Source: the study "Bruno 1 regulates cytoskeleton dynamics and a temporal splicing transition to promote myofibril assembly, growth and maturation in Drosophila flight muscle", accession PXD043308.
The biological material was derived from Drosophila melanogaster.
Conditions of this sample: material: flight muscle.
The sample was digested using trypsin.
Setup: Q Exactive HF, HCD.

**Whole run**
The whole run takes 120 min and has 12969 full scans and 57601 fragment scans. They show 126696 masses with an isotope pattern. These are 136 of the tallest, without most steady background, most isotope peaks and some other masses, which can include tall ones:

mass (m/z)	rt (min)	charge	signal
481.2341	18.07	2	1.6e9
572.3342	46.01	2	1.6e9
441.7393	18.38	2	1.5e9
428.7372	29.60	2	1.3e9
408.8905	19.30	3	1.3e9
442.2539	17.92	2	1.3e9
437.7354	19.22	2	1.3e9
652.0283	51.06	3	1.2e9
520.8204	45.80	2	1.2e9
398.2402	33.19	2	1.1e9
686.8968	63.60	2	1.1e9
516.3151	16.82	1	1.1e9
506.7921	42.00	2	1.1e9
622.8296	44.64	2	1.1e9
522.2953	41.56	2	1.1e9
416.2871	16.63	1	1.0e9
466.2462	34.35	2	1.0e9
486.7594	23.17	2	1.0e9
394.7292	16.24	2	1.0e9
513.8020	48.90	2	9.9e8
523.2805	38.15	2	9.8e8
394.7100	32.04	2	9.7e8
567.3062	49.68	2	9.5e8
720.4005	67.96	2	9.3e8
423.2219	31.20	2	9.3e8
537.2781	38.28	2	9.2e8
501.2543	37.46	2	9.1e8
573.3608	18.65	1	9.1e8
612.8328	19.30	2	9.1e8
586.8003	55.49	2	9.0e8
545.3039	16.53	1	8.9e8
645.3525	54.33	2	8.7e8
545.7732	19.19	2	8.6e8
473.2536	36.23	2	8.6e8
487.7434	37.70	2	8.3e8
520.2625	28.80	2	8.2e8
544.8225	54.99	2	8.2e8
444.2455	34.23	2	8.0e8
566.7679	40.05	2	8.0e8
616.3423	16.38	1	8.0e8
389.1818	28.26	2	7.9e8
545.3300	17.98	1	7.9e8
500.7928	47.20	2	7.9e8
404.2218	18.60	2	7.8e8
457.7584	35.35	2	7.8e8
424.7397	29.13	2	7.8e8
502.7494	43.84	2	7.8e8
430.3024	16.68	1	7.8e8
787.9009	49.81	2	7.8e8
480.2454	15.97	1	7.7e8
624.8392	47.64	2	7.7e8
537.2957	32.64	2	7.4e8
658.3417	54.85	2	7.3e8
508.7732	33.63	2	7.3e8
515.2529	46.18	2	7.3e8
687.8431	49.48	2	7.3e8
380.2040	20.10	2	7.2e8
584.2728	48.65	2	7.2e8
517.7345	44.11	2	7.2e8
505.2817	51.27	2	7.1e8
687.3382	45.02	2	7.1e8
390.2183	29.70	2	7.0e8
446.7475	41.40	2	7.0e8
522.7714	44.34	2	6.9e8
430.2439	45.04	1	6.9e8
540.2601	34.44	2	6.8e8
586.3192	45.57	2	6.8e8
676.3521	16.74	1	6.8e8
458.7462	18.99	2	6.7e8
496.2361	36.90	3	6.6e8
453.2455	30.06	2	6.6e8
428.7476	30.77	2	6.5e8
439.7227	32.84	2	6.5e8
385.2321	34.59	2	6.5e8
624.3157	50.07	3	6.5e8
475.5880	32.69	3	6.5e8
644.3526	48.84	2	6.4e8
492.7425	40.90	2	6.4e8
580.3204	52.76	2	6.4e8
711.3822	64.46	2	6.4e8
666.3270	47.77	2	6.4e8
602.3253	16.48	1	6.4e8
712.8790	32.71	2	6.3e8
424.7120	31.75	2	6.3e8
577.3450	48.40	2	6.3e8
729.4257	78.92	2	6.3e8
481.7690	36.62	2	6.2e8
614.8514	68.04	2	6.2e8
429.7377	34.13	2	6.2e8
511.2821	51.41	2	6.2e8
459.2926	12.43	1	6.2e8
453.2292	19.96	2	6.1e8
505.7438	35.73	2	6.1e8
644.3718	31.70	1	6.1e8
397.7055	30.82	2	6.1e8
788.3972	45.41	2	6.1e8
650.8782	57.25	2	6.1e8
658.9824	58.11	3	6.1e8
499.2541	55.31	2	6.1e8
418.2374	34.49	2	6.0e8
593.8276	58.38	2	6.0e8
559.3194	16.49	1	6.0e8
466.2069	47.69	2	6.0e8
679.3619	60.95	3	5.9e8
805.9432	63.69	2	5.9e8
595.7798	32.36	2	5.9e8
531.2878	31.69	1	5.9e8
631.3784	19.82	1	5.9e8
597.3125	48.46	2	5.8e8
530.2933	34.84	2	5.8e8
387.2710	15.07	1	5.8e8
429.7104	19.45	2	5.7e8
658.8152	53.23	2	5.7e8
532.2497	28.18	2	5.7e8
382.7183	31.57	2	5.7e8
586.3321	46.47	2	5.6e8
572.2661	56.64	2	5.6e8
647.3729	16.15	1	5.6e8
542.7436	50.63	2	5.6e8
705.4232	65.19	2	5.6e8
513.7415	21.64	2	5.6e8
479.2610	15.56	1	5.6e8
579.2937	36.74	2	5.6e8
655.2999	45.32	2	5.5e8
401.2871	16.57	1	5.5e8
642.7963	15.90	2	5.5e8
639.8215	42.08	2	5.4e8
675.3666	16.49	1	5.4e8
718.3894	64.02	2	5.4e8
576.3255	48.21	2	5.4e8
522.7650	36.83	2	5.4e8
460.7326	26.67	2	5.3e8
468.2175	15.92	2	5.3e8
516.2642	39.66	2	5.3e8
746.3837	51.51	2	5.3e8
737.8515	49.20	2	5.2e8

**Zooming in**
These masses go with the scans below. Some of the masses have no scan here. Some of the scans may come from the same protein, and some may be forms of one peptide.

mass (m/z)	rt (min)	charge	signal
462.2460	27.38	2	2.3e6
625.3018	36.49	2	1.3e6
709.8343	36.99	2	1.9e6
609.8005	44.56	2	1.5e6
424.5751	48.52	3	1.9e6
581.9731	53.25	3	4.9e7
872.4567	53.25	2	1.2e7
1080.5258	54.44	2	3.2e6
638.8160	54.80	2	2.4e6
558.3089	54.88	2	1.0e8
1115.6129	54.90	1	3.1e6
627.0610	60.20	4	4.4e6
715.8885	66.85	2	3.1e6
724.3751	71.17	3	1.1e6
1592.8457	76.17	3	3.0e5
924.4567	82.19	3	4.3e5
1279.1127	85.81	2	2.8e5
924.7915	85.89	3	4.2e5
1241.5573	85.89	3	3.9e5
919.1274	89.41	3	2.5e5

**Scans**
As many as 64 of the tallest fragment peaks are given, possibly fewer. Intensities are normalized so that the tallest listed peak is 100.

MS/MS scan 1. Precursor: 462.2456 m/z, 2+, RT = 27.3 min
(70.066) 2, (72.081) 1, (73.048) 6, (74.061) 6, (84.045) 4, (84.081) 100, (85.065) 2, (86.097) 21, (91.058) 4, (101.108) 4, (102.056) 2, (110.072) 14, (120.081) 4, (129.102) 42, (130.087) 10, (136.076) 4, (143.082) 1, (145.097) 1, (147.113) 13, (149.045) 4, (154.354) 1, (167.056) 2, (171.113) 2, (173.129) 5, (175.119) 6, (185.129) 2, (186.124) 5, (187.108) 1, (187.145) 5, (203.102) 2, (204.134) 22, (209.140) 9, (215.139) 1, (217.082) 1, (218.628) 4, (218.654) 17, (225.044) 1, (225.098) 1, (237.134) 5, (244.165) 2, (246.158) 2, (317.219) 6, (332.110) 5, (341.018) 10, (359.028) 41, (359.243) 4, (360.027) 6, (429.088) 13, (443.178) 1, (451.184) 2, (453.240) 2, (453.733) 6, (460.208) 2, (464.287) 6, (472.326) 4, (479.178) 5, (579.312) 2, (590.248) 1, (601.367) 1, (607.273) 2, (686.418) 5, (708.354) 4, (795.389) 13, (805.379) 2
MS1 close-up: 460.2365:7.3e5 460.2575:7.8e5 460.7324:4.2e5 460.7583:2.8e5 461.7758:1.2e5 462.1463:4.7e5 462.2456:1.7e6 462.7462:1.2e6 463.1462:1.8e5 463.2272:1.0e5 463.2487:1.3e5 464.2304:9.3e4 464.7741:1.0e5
Leading candidate: KSEDFLGK - confident, 99%
From: AT19154p (Scox, Q9VMX4)
Fragment annotation: 147.11: y1 +K, 204.13: y2 +G, 317.22: y3 +L, 464.29: y4 +F, 579.31: y5 +D, 708.35: y6 +E, 795.39: y7 +S, 460.21: b4, 607.27: b5 +F, 129.10: y1-H2O, 130.09: y1-NH3, 186.12: y2-H2O, 187.11: y2-NH3, 443.18: b4-NH3, 590.25: b5-NH3, 101.11: a1, 453.24: precursor-H2O^2, 453.73: precursor-NH3^2, 332.11: int. SED, 479.18: int. SEDF, 84.05: imm E-H2O, 84.08: imm K-NH3, 86.10: imm L/I, 102.06: imm E, 120.08: imm F

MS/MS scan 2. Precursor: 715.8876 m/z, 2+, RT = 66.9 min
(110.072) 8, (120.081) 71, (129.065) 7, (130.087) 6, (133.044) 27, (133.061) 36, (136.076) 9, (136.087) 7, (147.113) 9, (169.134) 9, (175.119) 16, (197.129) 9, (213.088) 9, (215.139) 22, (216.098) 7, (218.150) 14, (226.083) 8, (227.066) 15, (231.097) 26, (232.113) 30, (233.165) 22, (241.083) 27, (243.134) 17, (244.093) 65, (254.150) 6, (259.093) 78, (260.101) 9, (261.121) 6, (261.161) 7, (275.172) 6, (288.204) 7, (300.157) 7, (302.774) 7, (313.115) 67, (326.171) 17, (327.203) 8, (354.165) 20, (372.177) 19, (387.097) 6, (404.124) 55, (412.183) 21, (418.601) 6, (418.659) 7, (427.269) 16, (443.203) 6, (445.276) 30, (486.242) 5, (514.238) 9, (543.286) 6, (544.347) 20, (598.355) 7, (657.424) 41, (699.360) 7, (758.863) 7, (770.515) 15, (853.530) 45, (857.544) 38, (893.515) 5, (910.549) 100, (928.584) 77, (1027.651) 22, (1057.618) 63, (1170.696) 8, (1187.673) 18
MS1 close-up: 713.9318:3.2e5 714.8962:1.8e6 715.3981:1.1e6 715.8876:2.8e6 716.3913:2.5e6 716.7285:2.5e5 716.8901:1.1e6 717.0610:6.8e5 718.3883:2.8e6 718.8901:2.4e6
Leading candidate: DQC(cam)VASILVNIAK - confident, 99%
From: AT19154p (Scox, Q9VMX4)
Fragment annotation: 147.11: y1 +K, 218.15: y2 +A, 445.28: y4 +NI, 544.35: y5 +V, 657.42: y6 +L, 770.52: y7 +I, 857.54: y8 +S, 928.58: y9 +A, 1027.65: y10 +V, 1187.67: y11 +C(cam), 244.09: b2 +DQ, 404.12: b3 +C(cam), 130.09: y1-NH3, 427.27: y4-H2O, 226.08: b2-H2O, 227.07: b2-NH3, 387.10: b3-NH3, 216.10: a2, 327.20: int. LVN, 133.04: imm C(cam)
Probable second peptide in the scan: EEIFGPVQQLIR, charge 2, m/z 714.90; its peaks: 175.12: y1, 259.09: b2, 288.20: y2, 372.18: b3, 853.53: y7, 910.55: y8, 1057.62: y9, 1170.70: y10

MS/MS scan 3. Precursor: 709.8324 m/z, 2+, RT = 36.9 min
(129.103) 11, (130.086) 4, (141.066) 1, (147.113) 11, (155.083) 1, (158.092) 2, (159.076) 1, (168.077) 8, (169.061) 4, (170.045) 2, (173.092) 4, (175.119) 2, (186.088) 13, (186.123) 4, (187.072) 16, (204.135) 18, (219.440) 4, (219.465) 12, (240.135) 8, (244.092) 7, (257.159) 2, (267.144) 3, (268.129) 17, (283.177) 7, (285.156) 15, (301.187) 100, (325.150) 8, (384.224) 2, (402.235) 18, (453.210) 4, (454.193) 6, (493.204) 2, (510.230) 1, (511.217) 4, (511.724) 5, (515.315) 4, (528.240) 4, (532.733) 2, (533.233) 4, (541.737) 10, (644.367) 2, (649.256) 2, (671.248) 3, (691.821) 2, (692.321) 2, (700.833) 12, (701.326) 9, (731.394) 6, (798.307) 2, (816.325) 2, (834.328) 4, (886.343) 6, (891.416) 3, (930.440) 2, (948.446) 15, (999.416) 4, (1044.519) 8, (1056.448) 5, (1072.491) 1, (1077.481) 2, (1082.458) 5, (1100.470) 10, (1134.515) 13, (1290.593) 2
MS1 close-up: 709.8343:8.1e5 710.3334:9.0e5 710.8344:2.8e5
Leading candidate: QGVGEGC(cam)SELTPGK - confident, 99%
From: GH14121p (Dmel\CG8043, Q9VHN4)
Fragment annotation: 147.11: y1 +K, 204.14: y2 +G, 301.19: y3 +P, 402.24: y4 +T, 515.32: y5 +L, 644.37: y6 +E, 731.39: y7 +S, 891.42: y8 +C(cam), 948.45: y9 +G, 1077.48: y10 +E, 1134.52: y11 +G, 1290.59: y13 +GV, 186.09: b2 +QG, 285.16: b3 +V, 528.24: b6 +GEG, 129.10: y1-H2O, 130.09: y1-NH3, 186.12: y2-H2O, 283.18: y3-H2O, 384.22: y4-H2O, 930.44: y9-H2O, 168.08: b2-H2O, 169.06: b2-NH3, 267.14: b3-H2O, 268.13: b3-NH3, 325.15: b4-NH3, 453.21: b5-H2O, 454.19: b5-NH3, 510.23: b6-H2O, 511.22: b6-NH3, 671.25: b7-NH3, 886.34: b9-H2O, 999.42: b10-H2O, 1100.47: b11-H2O, 158.09: a2, 257.16: a3, 700.83: precursor-H2O^2, 701.33: precursor-NH3^2, 155.08: int. PG, 159.08: int. GE-CO, 187.07: int. GE, 244.09: int. GEG

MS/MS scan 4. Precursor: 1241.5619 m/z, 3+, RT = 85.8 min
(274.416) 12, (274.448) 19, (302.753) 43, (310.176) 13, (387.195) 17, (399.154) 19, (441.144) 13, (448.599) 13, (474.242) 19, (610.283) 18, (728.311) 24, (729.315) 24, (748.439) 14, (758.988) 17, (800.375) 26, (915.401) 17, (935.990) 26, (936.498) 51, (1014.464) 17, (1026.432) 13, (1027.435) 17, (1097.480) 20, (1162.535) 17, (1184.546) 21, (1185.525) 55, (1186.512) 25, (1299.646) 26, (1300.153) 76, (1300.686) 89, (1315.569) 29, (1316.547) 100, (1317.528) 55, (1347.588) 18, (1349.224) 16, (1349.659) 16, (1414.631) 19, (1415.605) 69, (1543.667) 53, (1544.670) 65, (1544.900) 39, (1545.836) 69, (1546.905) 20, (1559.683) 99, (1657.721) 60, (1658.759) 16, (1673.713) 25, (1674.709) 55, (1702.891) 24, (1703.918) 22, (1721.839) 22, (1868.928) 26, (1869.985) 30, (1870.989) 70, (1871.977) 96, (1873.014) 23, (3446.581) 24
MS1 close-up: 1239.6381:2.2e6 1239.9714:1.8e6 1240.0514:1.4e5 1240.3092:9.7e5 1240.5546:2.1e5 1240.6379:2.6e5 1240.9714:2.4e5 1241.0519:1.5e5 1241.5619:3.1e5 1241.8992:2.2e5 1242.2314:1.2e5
Leading candidate: DEDNDYIVDHTIIMYLVNPDGEFVDYYGQNR - probable, 90%
From: AT19154p (Scox, Q9VMX4)
Fragment annotation: 474.24: y4, 800.38: y6 +YY, 915.40: y7 +D, 1014.46: y8 +V, 1347.59: y11 +GEF, 1559.68: y13 +PD, 1673.71: y14 +N, 1317.53: b11, 1543.67: b13 +II, 1674.71: b14 +M, 1657.72: b14-NH3, 399.15: int. PDGE, 1544.67: b13 13C

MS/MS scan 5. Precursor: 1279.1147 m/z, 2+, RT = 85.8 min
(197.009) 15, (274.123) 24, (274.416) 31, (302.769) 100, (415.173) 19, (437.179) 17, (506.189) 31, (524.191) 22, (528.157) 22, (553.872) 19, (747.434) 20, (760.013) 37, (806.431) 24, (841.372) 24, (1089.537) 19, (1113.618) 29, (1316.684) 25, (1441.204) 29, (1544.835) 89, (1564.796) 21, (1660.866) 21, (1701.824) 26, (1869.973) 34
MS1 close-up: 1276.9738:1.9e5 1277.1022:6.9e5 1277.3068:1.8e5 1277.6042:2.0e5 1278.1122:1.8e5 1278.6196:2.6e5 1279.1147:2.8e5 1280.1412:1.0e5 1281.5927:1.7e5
Leading candidate: none found

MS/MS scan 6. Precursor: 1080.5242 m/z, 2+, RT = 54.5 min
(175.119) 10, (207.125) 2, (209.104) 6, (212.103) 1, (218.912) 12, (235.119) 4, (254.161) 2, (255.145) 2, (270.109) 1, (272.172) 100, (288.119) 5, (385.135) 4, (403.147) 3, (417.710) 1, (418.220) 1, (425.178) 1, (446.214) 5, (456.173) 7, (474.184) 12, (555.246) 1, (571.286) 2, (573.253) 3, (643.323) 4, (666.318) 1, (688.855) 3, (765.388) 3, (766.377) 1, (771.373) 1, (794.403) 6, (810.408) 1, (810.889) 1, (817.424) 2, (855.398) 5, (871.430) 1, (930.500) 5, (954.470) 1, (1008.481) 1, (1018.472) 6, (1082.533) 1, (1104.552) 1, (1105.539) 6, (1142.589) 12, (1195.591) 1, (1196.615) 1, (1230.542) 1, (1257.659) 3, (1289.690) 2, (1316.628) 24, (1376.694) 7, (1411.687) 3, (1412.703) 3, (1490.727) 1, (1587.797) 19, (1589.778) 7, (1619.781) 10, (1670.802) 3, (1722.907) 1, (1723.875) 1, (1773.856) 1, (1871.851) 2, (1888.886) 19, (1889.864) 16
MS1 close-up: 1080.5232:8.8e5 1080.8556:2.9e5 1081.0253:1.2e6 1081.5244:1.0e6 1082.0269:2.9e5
Leading candidate: DASEAVPNPHPDLFVSPDPR - confident, 99%
From: GH14121p (Dmel\CG8043, Q9VHN4)
Fragment annotation: 175.12: y1 +R, 272.17: y2 +P, 571.29: y5 +SPD, 817.42: y7 +FV, 930.50: y8 +L, 1142.59: y10 +PD, 1376.69: y12 +PH, 688.86: y12^2, 1490.73: y13 +N, 1587.80: y14 +P, 794.40: y14^2, 403.15: b4, 474.18: b5 +A, 573.25: b6 +V, 1018.47: b10, 1230.54: b12 +PD, 1589.78: b15 +LFV, 1773.86: b17 +SP, 1888.89: b18 +D, 254.16: y2-H2O, 255.15: y2-NH3, 385.14: b4-H2O, 456.17: b5-H2O, 555.25: b6-H2O, 1871.85: b18-NH3, 207.13: int. PH-CO, 212.10: int. PN, 235.12: int. PH, 270.11: int. ASE-H2O, 288.12: int. ASE, 446.21: int. PNPH

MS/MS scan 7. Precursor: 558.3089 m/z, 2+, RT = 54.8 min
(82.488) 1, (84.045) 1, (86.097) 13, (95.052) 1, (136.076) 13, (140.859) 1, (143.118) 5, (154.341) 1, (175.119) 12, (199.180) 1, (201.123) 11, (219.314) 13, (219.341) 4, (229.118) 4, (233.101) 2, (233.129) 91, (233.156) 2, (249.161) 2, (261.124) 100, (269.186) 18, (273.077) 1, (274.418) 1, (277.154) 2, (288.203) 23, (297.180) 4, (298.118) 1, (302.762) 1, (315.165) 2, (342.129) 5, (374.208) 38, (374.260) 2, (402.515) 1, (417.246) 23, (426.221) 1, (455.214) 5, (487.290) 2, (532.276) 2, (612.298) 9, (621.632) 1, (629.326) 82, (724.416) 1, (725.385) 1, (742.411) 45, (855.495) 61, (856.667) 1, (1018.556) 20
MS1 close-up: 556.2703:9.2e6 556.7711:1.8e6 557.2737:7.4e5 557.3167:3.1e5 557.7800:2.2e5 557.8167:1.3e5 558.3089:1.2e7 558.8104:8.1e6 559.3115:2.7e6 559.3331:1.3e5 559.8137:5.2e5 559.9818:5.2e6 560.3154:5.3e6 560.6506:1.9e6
Leading candidate: PYILPDELR - confident, 99%
From: Alpha-actinin, sarcomeric (Actn, P18091)
Fragment annotation: 175.12: y1 +R, 288.20: y2 +L, 417.25: y3 +E, 532.28: y4 +D, 629.33: y5 +P, 315.17: y5^2, 742.41: y6 +L, 855.50: y7 +I, 1018.56: y8 +Y, 261.12: b2 +PY, 374.21: b3 +I, 487.29: b4 +L, 612.30: y5-NH3, 725.39: y6-NH3, 233.13: a2, 249.16: int. YI-CO, 277.15: int. YI, 342.13: int. PDE, 455.21: int. LPDE, 84.05: imm E-H2O, 86.10: imm L/I, 136.08: imm Y

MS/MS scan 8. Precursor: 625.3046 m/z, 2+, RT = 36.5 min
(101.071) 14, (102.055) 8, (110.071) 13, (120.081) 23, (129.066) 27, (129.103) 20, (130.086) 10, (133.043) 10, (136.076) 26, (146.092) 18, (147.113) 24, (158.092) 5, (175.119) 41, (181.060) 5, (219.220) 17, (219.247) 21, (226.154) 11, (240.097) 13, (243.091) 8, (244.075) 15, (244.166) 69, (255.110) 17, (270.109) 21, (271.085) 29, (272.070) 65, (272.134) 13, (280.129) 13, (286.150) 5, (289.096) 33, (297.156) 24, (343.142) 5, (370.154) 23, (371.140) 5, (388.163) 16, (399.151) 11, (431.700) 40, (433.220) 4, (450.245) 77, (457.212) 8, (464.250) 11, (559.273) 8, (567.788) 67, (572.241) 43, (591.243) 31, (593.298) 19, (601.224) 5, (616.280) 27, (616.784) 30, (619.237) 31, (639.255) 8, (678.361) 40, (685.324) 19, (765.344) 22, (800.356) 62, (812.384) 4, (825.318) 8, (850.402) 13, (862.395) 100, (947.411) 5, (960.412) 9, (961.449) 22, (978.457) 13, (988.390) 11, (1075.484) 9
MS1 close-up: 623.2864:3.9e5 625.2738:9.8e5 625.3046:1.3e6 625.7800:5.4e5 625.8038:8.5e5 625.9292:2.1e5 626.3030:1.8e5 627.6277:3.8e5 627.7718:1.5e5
Leading candidate: DRQGDLDFQR - probable, 90%
From: Alpha-actinin, sarcomeric (Actn, P18091)
Fragment annotation: 175.12: y1 +R, 450.25: y3 +FQ, 678.36: y5 +LD, 850.40: y7 +GD, 978.46: y8 +Q, 567.79: y9^2 +R, 272.13: b2 +DR, 457.21: b4 +QG, 572.24: b5 +D, 685.32: b6 +L, 800.36: b7 +D, 947.41: b8 +F, 1075.48: b9 +Q, 158.09: y1-NH3, 286.15: y2-NH3, 433.22: y3-NH3, 961.45: y8-NH3, 559.27: y9-NH3^2, 255.11: b2-NH3, 616.78: precursor-NH3^2, 101.07: imm Q, 120.08: imm F
Probable second peptide in the scan: QC(cam)VPGDEGYPK, charge 2, m/z 625.28; its peaks: 147.11: y1, 244.17: y2, 289.10: b2, 388.16: b3, 464.25: y4, 765.34: y7, 862.40: y8

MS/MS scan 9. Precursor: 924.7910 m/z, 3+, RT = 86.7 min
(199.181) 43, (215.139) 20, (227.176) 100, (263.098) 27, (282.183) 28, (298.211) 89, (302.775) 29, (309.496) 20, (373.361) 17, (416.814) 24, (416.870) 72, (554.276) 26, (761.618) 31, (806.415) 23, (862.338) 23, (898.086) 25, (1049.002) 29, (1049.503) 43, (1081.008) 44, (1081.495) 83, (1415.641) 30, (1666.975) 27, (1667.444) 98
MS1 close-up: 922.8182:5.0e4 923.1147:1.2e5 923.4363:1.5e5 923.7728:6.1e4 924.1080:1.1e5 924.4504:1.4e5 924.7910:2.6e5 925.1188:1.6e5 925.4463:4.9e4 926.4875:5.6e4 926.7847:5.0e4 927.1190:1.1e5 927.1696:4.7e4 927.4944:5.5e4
Leading candidate: ILAVVDPNNTGYVHFDAFLDFM(ox)TR via the M+1 peak - possible, 55%
From: Alpha-actinin, sarcomeric (Actn, P18091), if the peptide is right
Fragment annotation: 1415.64: y11, 1081.01: y18^2, 227.18: b2 +IL, 298.21: b3 +A, 1049.00: y18-CH4SO^2, 199.18: a2, 1049.50: y18-CH4SO^2 13C

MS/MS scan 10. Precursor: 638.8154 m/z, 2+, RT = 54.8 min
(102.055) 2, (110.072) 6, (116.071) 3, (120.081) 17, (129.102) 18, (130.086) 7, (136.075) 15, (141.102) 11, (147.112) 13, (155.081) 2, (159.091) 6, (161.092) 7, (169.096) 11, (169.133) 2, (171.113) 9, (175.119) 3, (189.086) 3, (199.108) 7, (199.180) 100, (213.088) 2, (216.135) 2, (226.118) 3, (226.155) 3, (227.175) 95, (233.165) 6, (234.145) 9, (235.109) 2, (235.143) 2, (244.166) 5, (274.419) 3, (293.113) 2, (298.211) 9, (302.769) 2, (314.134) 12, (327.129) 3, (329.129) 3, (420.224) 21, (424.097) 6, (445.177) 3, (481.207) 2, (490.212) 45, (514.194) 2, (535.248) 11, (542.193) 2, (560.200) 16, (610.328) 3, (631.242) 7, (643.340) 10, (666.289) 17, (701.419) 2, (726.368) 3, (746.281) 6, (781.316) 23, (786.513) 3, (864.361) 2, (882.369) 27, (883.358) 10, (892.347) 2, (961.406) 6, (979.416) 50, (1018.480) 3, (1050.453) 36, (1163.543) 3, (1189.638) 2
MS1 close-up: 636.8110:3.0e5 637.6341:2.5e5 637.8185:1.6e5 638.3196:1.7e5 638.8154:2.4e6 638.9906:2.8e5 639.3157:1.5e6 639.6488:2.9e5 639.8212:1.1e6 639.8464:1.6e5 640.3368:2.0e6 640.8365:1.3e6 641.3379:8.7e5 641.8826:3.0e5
Leading candidate: ILAPTDMDWSK - confident, 99%
From: GH14121p (Dmel\CG8043, Q9VHN4)
Fragment annotation: 147.11: y1 +K, 234.15: y2 +S, 420.22: y3 +W, 535.25: y4 +D, 666.29: y5 +M, 781.32: y6 +D, 882.37: y7 +T, 979.42: y8 +P, 490.21: y8^2, 1050.45: y9 +A, 1163.54: y10 +L, 227.18: b2 +IL, 298.21: b3 +A, 129.10: y1-H2O, 130.09: y1-NH3, 216.14: y2-H2O, 864.36: y7-H2O, 961.41: y8-H2O, 481.21: y8-H2O^2, 199.18: a2, 141.10: int. AP-CO, 169.10: int. AP, 171.11: int. PT-CO, 199.11: int. PT, 314.13: int. PTD, 445.18: int. PTDM, 560.20: int. PTDMD, 746.28: int. PTDMDW, 159.09: imm W

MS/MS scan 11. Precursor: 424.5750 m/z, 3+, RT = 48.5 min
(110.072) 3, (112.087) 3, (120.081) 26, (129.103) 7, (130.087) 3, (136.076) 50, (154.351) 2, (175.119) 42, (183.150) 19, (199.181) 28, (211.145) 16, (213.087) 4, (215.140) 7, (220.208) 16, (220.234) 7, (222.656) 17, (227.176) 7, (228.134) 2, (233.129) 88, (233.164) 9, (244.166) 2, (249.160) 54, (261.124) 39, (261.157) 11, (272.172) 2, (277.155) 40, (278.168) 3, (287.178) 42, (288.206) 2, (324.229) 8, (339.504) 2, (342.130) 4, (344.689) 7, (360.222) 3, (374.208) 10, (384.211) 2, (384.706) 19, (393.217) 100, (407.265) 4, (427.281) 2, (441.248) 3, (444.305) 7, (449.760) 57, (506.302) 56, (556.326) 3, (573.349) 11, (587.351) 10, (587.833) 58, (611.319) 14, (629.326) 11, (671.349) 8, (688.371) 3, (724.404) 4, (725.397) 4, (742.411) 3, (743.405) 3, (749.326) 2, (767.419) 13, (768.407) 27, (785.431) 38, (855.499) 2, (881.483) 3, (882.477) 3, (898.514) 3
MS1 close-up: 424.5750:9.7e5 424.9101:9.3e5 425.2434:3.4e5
Compared with scan 7, the neutral mass is about 156.10 Da heavier. Recurring here: that scan's b2, b3 and y1. Moved by the same mass, divided by the ion's charge: that scan's y2 to 444.31 (y3 here), y3 to 573.35 (y4 here), y4 to 688.37 (y5 here), y5 to 785.43 (y6 here), y5^2 to 393.22 (y6^2 here).
Leading candidate: PYILPDELRR - confident, 99%
From: Alpha-actinin, sarcomeric (Actn, P18091)
Fragment annotation: 175.12: y1 +R, 444.31: y3 +LR, 222.66: y3^2, 573.35: y4 +E, 287.18: y4^2, 688.37: y5 +D, 344.69: y5^2, 785.43: y6 +P, 393.22: y6^2, 898.51: y7 +L, 449.76: y7^2, 506.30: y8^2 +I, 587.83: y9^2 +Y, 261.12: b2 +PY, 374.21: b3 +I, 427.28: y3-NH3, 556.33: y4-NH3, 671.35: y5-NH3, 767.42: y6-H2O, 768.41: y6-NH3, 384.21: y6-H2O^2, 384.71: y6-NH3^2, 881.48: y7-NH3, 441.25: y7-NH3^2, 233.13: a2, 183.15: int. LP-CO, 199.18: int. IL-CO, 211.15: int. LP, 213.09: int. PD, 227.18: int. IL, 249.16: int. YI-CO, 277.16: int. YI, 324.23: int. ILP, 342.13: int. PDE, 611.32: int. PDELR, 112.09: imm R-NH3, 136.08: imm Y

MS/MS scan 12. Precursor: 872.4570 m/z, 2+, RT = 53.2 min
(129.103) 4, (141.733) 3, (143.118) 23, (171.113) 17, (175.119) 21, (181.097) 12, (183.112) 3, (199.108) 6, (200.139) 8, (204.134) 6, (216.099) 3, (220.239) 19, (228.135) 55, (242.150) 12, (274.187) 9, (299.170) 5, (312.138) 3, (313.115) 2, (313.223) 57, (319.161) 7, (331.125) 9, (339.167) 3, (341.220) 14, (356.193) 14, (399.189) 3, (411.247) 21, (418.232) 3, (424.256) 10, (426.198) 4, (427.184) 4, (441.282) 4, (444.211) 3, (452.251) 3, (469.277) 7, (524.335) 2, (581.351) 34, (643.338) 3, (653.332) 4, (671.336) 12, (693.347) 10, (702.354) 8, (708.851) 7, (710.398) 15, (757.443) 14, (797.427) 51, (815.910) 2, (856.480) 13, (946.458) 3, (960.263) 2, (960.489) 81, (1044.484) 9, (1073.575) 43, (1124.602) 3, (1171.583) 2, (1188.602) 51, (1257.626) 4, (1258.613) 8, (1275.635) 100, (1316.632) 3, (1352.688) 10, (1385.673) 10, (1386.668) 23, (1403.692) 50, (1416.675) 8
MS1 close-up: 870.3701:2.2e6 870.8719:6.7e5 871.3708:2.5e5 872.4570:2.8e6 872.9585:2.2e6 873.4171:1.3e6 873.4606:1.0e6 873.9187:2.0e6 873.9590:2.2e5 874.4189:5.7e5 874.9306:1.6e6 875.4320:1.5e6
Leading candidate: LGGIQSDIYSEGLHVR - confident, 99%
From: Prohibitin (Phb2, A8DYI6)
Fragment annotation: 175.12: y1 +R, 274.19: y2 +V, 411.25: y3 +H, 524.34: y4 +L, 581.35: y5 +G, 710.40: y6 +E, 797.43: y7 +S, 960.49: y8 +Y, 1073.58: y9 +I, 1188.60: y10 +D, 1275.64: y11 +S, 1403.69: y12 +Q, 702.35: y12^2, 815.91: y15^2 +GGI, 171.11: b2 +LG, 228.14: b3 +G, 341.22: b4 +I, 469.28: b5 +Q, 671.34: b7 +SD, 1171.58: y10-NH3, 1257.63: y11-H2O, 1258.61: y11-NH3, 1385.67: y12-H2O, 1386.67: y12-NH3, 693.35: y12-H2O^2, 452.25: b5-NH3, 653.33: b7-H2O, 1316.63: b13-NH3, 143.12: a2, 200.14: a3, 313.22: a4, 441.28: a5, 643.34: a7, 216.10: int. QS, 242.15: int. IQ, 299.17: int. GIQ, 313.12: int. QSD-H2O, 331.13: int. QSD, 356.19: int. GGIQ, 444.21: int. IQSD

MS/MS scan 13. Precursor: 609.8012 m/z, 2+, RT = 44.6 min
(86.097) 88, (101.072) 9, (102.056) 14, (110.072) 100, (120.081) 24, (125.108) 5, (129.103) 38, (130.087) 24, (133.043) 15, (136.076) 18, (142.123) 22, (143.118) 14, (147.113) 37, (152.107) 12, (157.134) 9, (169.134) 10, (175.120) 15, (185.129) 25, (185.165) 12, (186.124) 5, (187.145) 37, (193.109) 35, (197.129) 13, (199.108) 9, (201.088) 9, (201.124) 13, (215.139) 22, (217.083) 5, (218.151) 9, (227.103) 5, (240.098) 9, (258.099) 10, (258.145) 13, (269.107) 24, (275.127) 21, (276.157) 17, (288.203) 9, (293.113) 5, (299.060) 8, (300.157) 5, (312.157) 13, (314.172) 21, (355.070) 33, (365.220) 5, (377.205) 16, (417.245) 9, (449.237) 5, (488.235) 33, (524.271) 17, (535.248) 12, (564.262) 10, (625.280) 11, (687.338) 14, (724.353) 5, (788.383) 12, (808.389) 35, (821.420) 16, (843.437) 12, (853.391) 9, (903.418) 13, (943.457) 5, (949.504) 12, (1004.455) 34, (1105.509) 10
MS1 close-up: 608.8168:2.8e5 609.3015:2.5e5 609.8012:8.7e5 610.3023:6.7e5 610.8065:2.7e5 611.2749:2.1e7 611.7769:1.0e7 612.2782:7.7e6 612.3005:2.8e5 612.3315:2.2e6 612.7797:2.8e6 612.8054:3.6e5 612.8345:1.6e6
Leading candidate: LTTDTYFTEK - confident, 99%
From: Frequenin-1 (Frq1, P37236) (or a close relative)
Fragment annotation: 147.11: y1 +K, 276.16: y2 +E, 377.21: y3 +T, 524.27: y4 +F, 687.34: y5 +Y, 788.38: y6 +T, 903.42: y7 +D, 1004.46: y8 +T, 1105.51: y9 +T, 215.14: b2 +LT, 943.46: b8, 129.10: y1-H2O, 130.09: y1-NH3, 258.15: y2-H2O, 197.13: b2-H2O, 187.15: a2, 86.10: imm L/I, 102.06: imm E, 120.08: imm F, 136.08: imm Y

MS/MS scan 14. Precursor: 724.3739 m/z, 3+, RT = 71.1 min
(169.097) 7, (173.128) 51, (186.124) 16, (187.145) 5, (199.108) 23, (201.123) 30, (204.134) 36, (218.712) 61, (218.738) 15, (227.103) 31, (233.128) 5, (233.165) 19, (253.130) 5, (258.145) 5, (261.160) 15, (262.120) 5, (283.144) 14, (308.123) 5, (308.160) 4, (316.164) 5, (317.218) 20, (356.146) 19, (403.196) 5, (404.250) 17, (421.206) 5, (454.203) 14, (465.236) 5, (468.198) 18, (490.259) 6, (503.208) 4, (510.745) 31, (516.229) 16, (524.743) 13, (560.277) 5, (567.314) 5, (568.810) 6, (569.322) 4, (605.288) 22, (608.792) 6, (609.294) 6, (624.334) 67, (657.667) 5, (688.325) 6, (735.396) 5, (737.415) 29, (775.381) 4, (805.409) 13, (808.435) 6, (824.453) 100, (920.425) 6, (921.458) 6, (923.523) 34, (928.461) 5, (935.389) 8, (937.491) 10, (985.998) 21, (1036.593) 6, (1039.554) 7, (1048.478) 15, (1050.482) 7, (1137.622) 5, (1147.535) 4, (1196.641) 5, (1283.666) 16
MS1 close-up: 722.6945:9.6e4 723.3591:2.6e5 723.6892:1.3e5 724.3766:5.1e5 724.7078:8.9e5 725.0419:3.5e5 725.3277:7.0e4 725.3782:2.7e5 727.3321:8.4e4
Leading candidate: LSPEEFK(cam)SC(cam)LVSLGYSIGK - likely, 70%
From: Alpha-actinin, sarcomeric (Actn, P18091), if the peptide is right
Fragment annotation: 204.13: y2 +GK, 317.22: y3 +I, 404.25: y4 +S, 567.31: y5 +Y, 624.33: y6 +G, 737.42: y7 +L, 824.45: y8 +S, 923.52: y9 +V, 1036.59: y10 +L, 1196.64: y11 +C(cam), 1283.67: y12 +S, 808.44: y14^2 +FK(cam), 986.00: y17^2 +PEE, 657.67: y17^3, 201.12: b2 +LS, 186.12: y2-H2O, 928.46: y16-H2O^2, 173.13: a2, 199.11: int. PE-CO, 227.10: int. PE, 258.15: int. SLG, 308.12: int. GYS, 356.15: int. PEE, 421.21: int. SLGY, 688.33: int. PEEFK(cam)

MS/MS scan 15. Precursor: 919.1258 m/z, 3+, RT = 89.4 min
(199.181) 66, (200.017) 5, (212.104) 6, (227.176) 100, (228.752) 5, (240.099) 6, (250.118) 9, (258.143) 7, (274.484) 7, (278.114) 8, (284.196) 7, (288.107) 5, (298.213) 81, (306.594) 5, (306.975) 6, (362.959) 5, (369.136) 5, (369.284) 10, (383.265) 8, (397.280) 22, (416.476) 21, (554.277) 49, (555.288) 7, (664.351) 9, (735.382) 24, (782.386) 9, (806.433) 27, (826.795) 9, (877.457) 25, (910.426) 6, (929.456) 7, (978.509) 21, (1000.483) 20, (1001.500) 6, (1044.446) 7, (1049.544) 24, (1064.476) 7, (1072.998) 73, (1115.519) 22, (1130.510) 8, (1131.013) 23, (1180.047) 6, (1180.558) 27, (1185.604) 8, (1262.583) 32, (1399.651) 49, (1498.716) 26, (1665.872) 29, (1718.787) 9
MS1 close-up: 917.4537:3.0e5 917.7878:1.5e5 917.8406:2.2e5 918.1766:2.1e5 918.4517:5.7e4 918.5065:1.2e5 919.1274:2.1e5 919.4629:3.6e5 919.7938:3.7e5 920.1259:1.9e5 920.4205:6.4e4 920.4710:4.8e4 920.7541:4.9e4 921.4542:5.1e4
Leading candidate: ILAVVDPNNTGYVHFDAFLDFMTR - confident, 99%
From: Alpha-actinin, sarcomeric (Actn, P18091)
Fragment annotation: 554.28: y4, 782.39: y6 +LD, 929.46: y7 +F, 1000.48: y8 +A, 1115.52: y9 +D, 1262.58: y10 +F, 1399.65: y11 +H, 1498.72: y12 +V, 1718.79: y14 +GY, 910.43: y15^2 +T, 1073.00: y18^2 +PNN, 1130.51: y19^2 +D, 1180.05: y20^2 +V, 227.18: b2 +IL, 298.21: b3 +A, 397.28: b4 +V, 1064.48: y18-NH3^2, 199.18: a2, 369.28: a4, 212.10: int. PN, 284.20: int. LAV, 383.27: int. LAVV

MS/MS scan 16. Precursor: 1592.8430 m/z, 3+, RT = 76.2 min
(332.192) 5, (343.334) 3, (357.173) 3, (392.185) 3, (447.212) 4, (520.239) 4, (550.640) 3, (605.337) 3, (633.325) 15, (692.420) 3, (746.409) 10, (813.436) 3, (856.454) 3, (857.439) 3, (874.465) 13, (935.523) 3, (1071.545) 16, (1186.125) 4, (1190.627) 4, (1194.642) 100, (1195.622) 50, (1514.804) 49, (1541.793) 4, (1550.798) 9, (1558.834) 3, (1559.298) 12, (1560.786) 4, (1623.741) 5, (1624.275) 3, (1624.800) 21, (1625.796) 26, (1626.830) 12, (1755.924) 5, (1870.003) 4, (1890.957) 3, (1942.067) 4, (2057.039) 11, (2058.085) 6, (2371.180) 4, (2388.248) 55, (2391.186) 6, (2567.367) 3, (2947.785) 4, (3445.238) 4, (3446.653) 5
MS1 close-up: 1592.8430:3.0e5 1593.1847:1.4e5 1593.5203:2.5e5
Leading candidate: no reliable match

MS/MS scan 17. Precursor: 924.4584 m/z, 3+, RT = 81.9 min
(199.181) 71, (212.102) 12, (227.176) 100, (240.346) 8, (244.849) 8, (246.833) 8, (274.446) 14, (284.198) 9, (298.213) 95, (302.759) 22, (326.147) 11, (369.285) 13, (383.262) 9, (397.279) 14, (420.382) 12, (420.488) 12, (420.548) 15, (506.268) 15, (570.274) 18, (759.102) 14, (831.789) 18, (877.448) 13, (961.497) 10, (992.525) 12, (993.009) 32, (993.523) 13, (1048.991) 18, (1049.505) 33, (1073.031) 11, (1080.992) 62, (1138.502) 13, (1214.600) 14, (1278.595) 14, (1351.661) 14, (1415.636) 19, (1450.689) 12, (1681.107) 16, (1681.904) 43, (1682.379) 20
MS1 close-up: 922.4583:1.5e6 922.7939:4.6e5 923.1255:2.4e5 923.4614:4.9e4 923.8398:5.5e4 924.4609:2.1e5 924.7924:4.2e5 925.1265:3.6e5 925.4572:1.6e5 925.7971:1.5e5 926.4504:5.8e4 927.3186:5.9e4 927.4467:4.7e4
Relative to scan 15, this peptide measures about 16.00 Da heavier. The peaks in common include scan 15's b2, b3 and b4. Shifted by that mass, divided by the ion's charge: that scan's y4 to 570.27, y10 to 1278.60, y11 to 1415.64, y18^2 to 1080.99, y19^2 to 1138.50.
Leading candidate: ILAVVDPNNTGYVHFDAFLDFM(ox)TR - probable, 90%
From: Alpha-actinin, sarcomeric (Actn, P18091)
Fragment annotation: 212.10: y3^2 +M(ox)TR, 570.27: y4 +F, 1278.60: y10, 1415.64: y11 +H, 1080.99: y18^2, 1138.50: y19^2 +D, 227.18: b2 +IL, 298.21: b3 +A, 397.28: b4 +V, 506.27: y4-CH4SO, 1048.99: y18-CH4SO^2, 199.18: a2, 369.29: a4, 284.20: int. LAV, 326.15: int. PNN, 383.26: int. LAVV

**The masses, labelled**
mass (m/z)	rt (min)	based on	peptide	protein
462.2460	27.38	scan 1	KSEDFLGK	Scox
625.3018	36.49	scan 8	DRQGDLDFQR	Actn
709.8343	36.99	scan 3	QGVGEGC(cam)SELTPGK	GH14121p (Q9VHN4)
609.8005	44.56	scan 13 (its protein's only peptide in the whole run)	LTTDTYFTEK	Frq1 (or a close relative) (rests on one peptide)
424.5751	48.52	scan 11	PYILPDELRR	Actn
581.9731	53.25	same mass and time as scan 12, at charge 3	LGGIQSDIYSEGLHVR	Phb2
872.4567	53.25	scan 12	LGGIQSDIYSEGLHVR	Phb2
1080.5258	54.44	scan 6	DASEAVPNPHPDLFVSPDPR	GH14121p (Q9VHN4)
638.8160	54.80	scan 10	ILAPTDMDWSK	GH14121p (Q9VHN4)
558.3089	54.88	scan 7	PYILPDELR	Actn
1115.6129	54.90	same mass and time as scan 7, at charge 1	PYILPDELR	Actn
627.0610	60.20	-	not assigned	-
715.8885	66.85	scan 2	DQC(cam)VASILVNIAK	Scox
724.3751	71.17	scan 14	LSPEEFK(cam)SC(cam)LVSLGYSIGK (uncertain)	Actn, if the peptide is right
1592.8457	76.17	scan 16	not assigned	-
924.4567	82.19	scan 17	ILAVVDPNNTGYVHFDAFLDFM(ox)TR	Actn
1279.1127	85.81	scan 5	not assigned	-
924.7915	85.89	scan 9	ILAVVDPNNTGYVHFDAFLDFM(ox)TR via the M+1 peak (uncertain)	Actn, if the peptide is right
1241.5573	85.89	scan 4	DEDNDYIVDHTIIMYLVNPDGEFVDYYGQNR	Scox
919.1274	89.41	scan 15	ILAVVDPNNTGYVHFDAFLDFMTR	Actn

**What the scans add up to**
- Scans 1, 2 and 4: 3 peptides of AT19154p (Scox, Q9VMX4). These scans cover residues 95-102, 195-225 and 228-240 of its 251 residues.
- Scans 3, 6 and 10: 3 peptides of GH14121p (Dmel\CG8043, Q9VHN4). These scans cover residues 150-169, 177-187 and 214-227 of its 348 residues.
- Scans 7, 8, 11, 15 and 17: 4 peptides of Alpha-actinin, sarcomeric (Actn, P18091). These scans cover residues 817-850 and 873-882 of its 924 residues. Scans 9 and 14 may belong here too.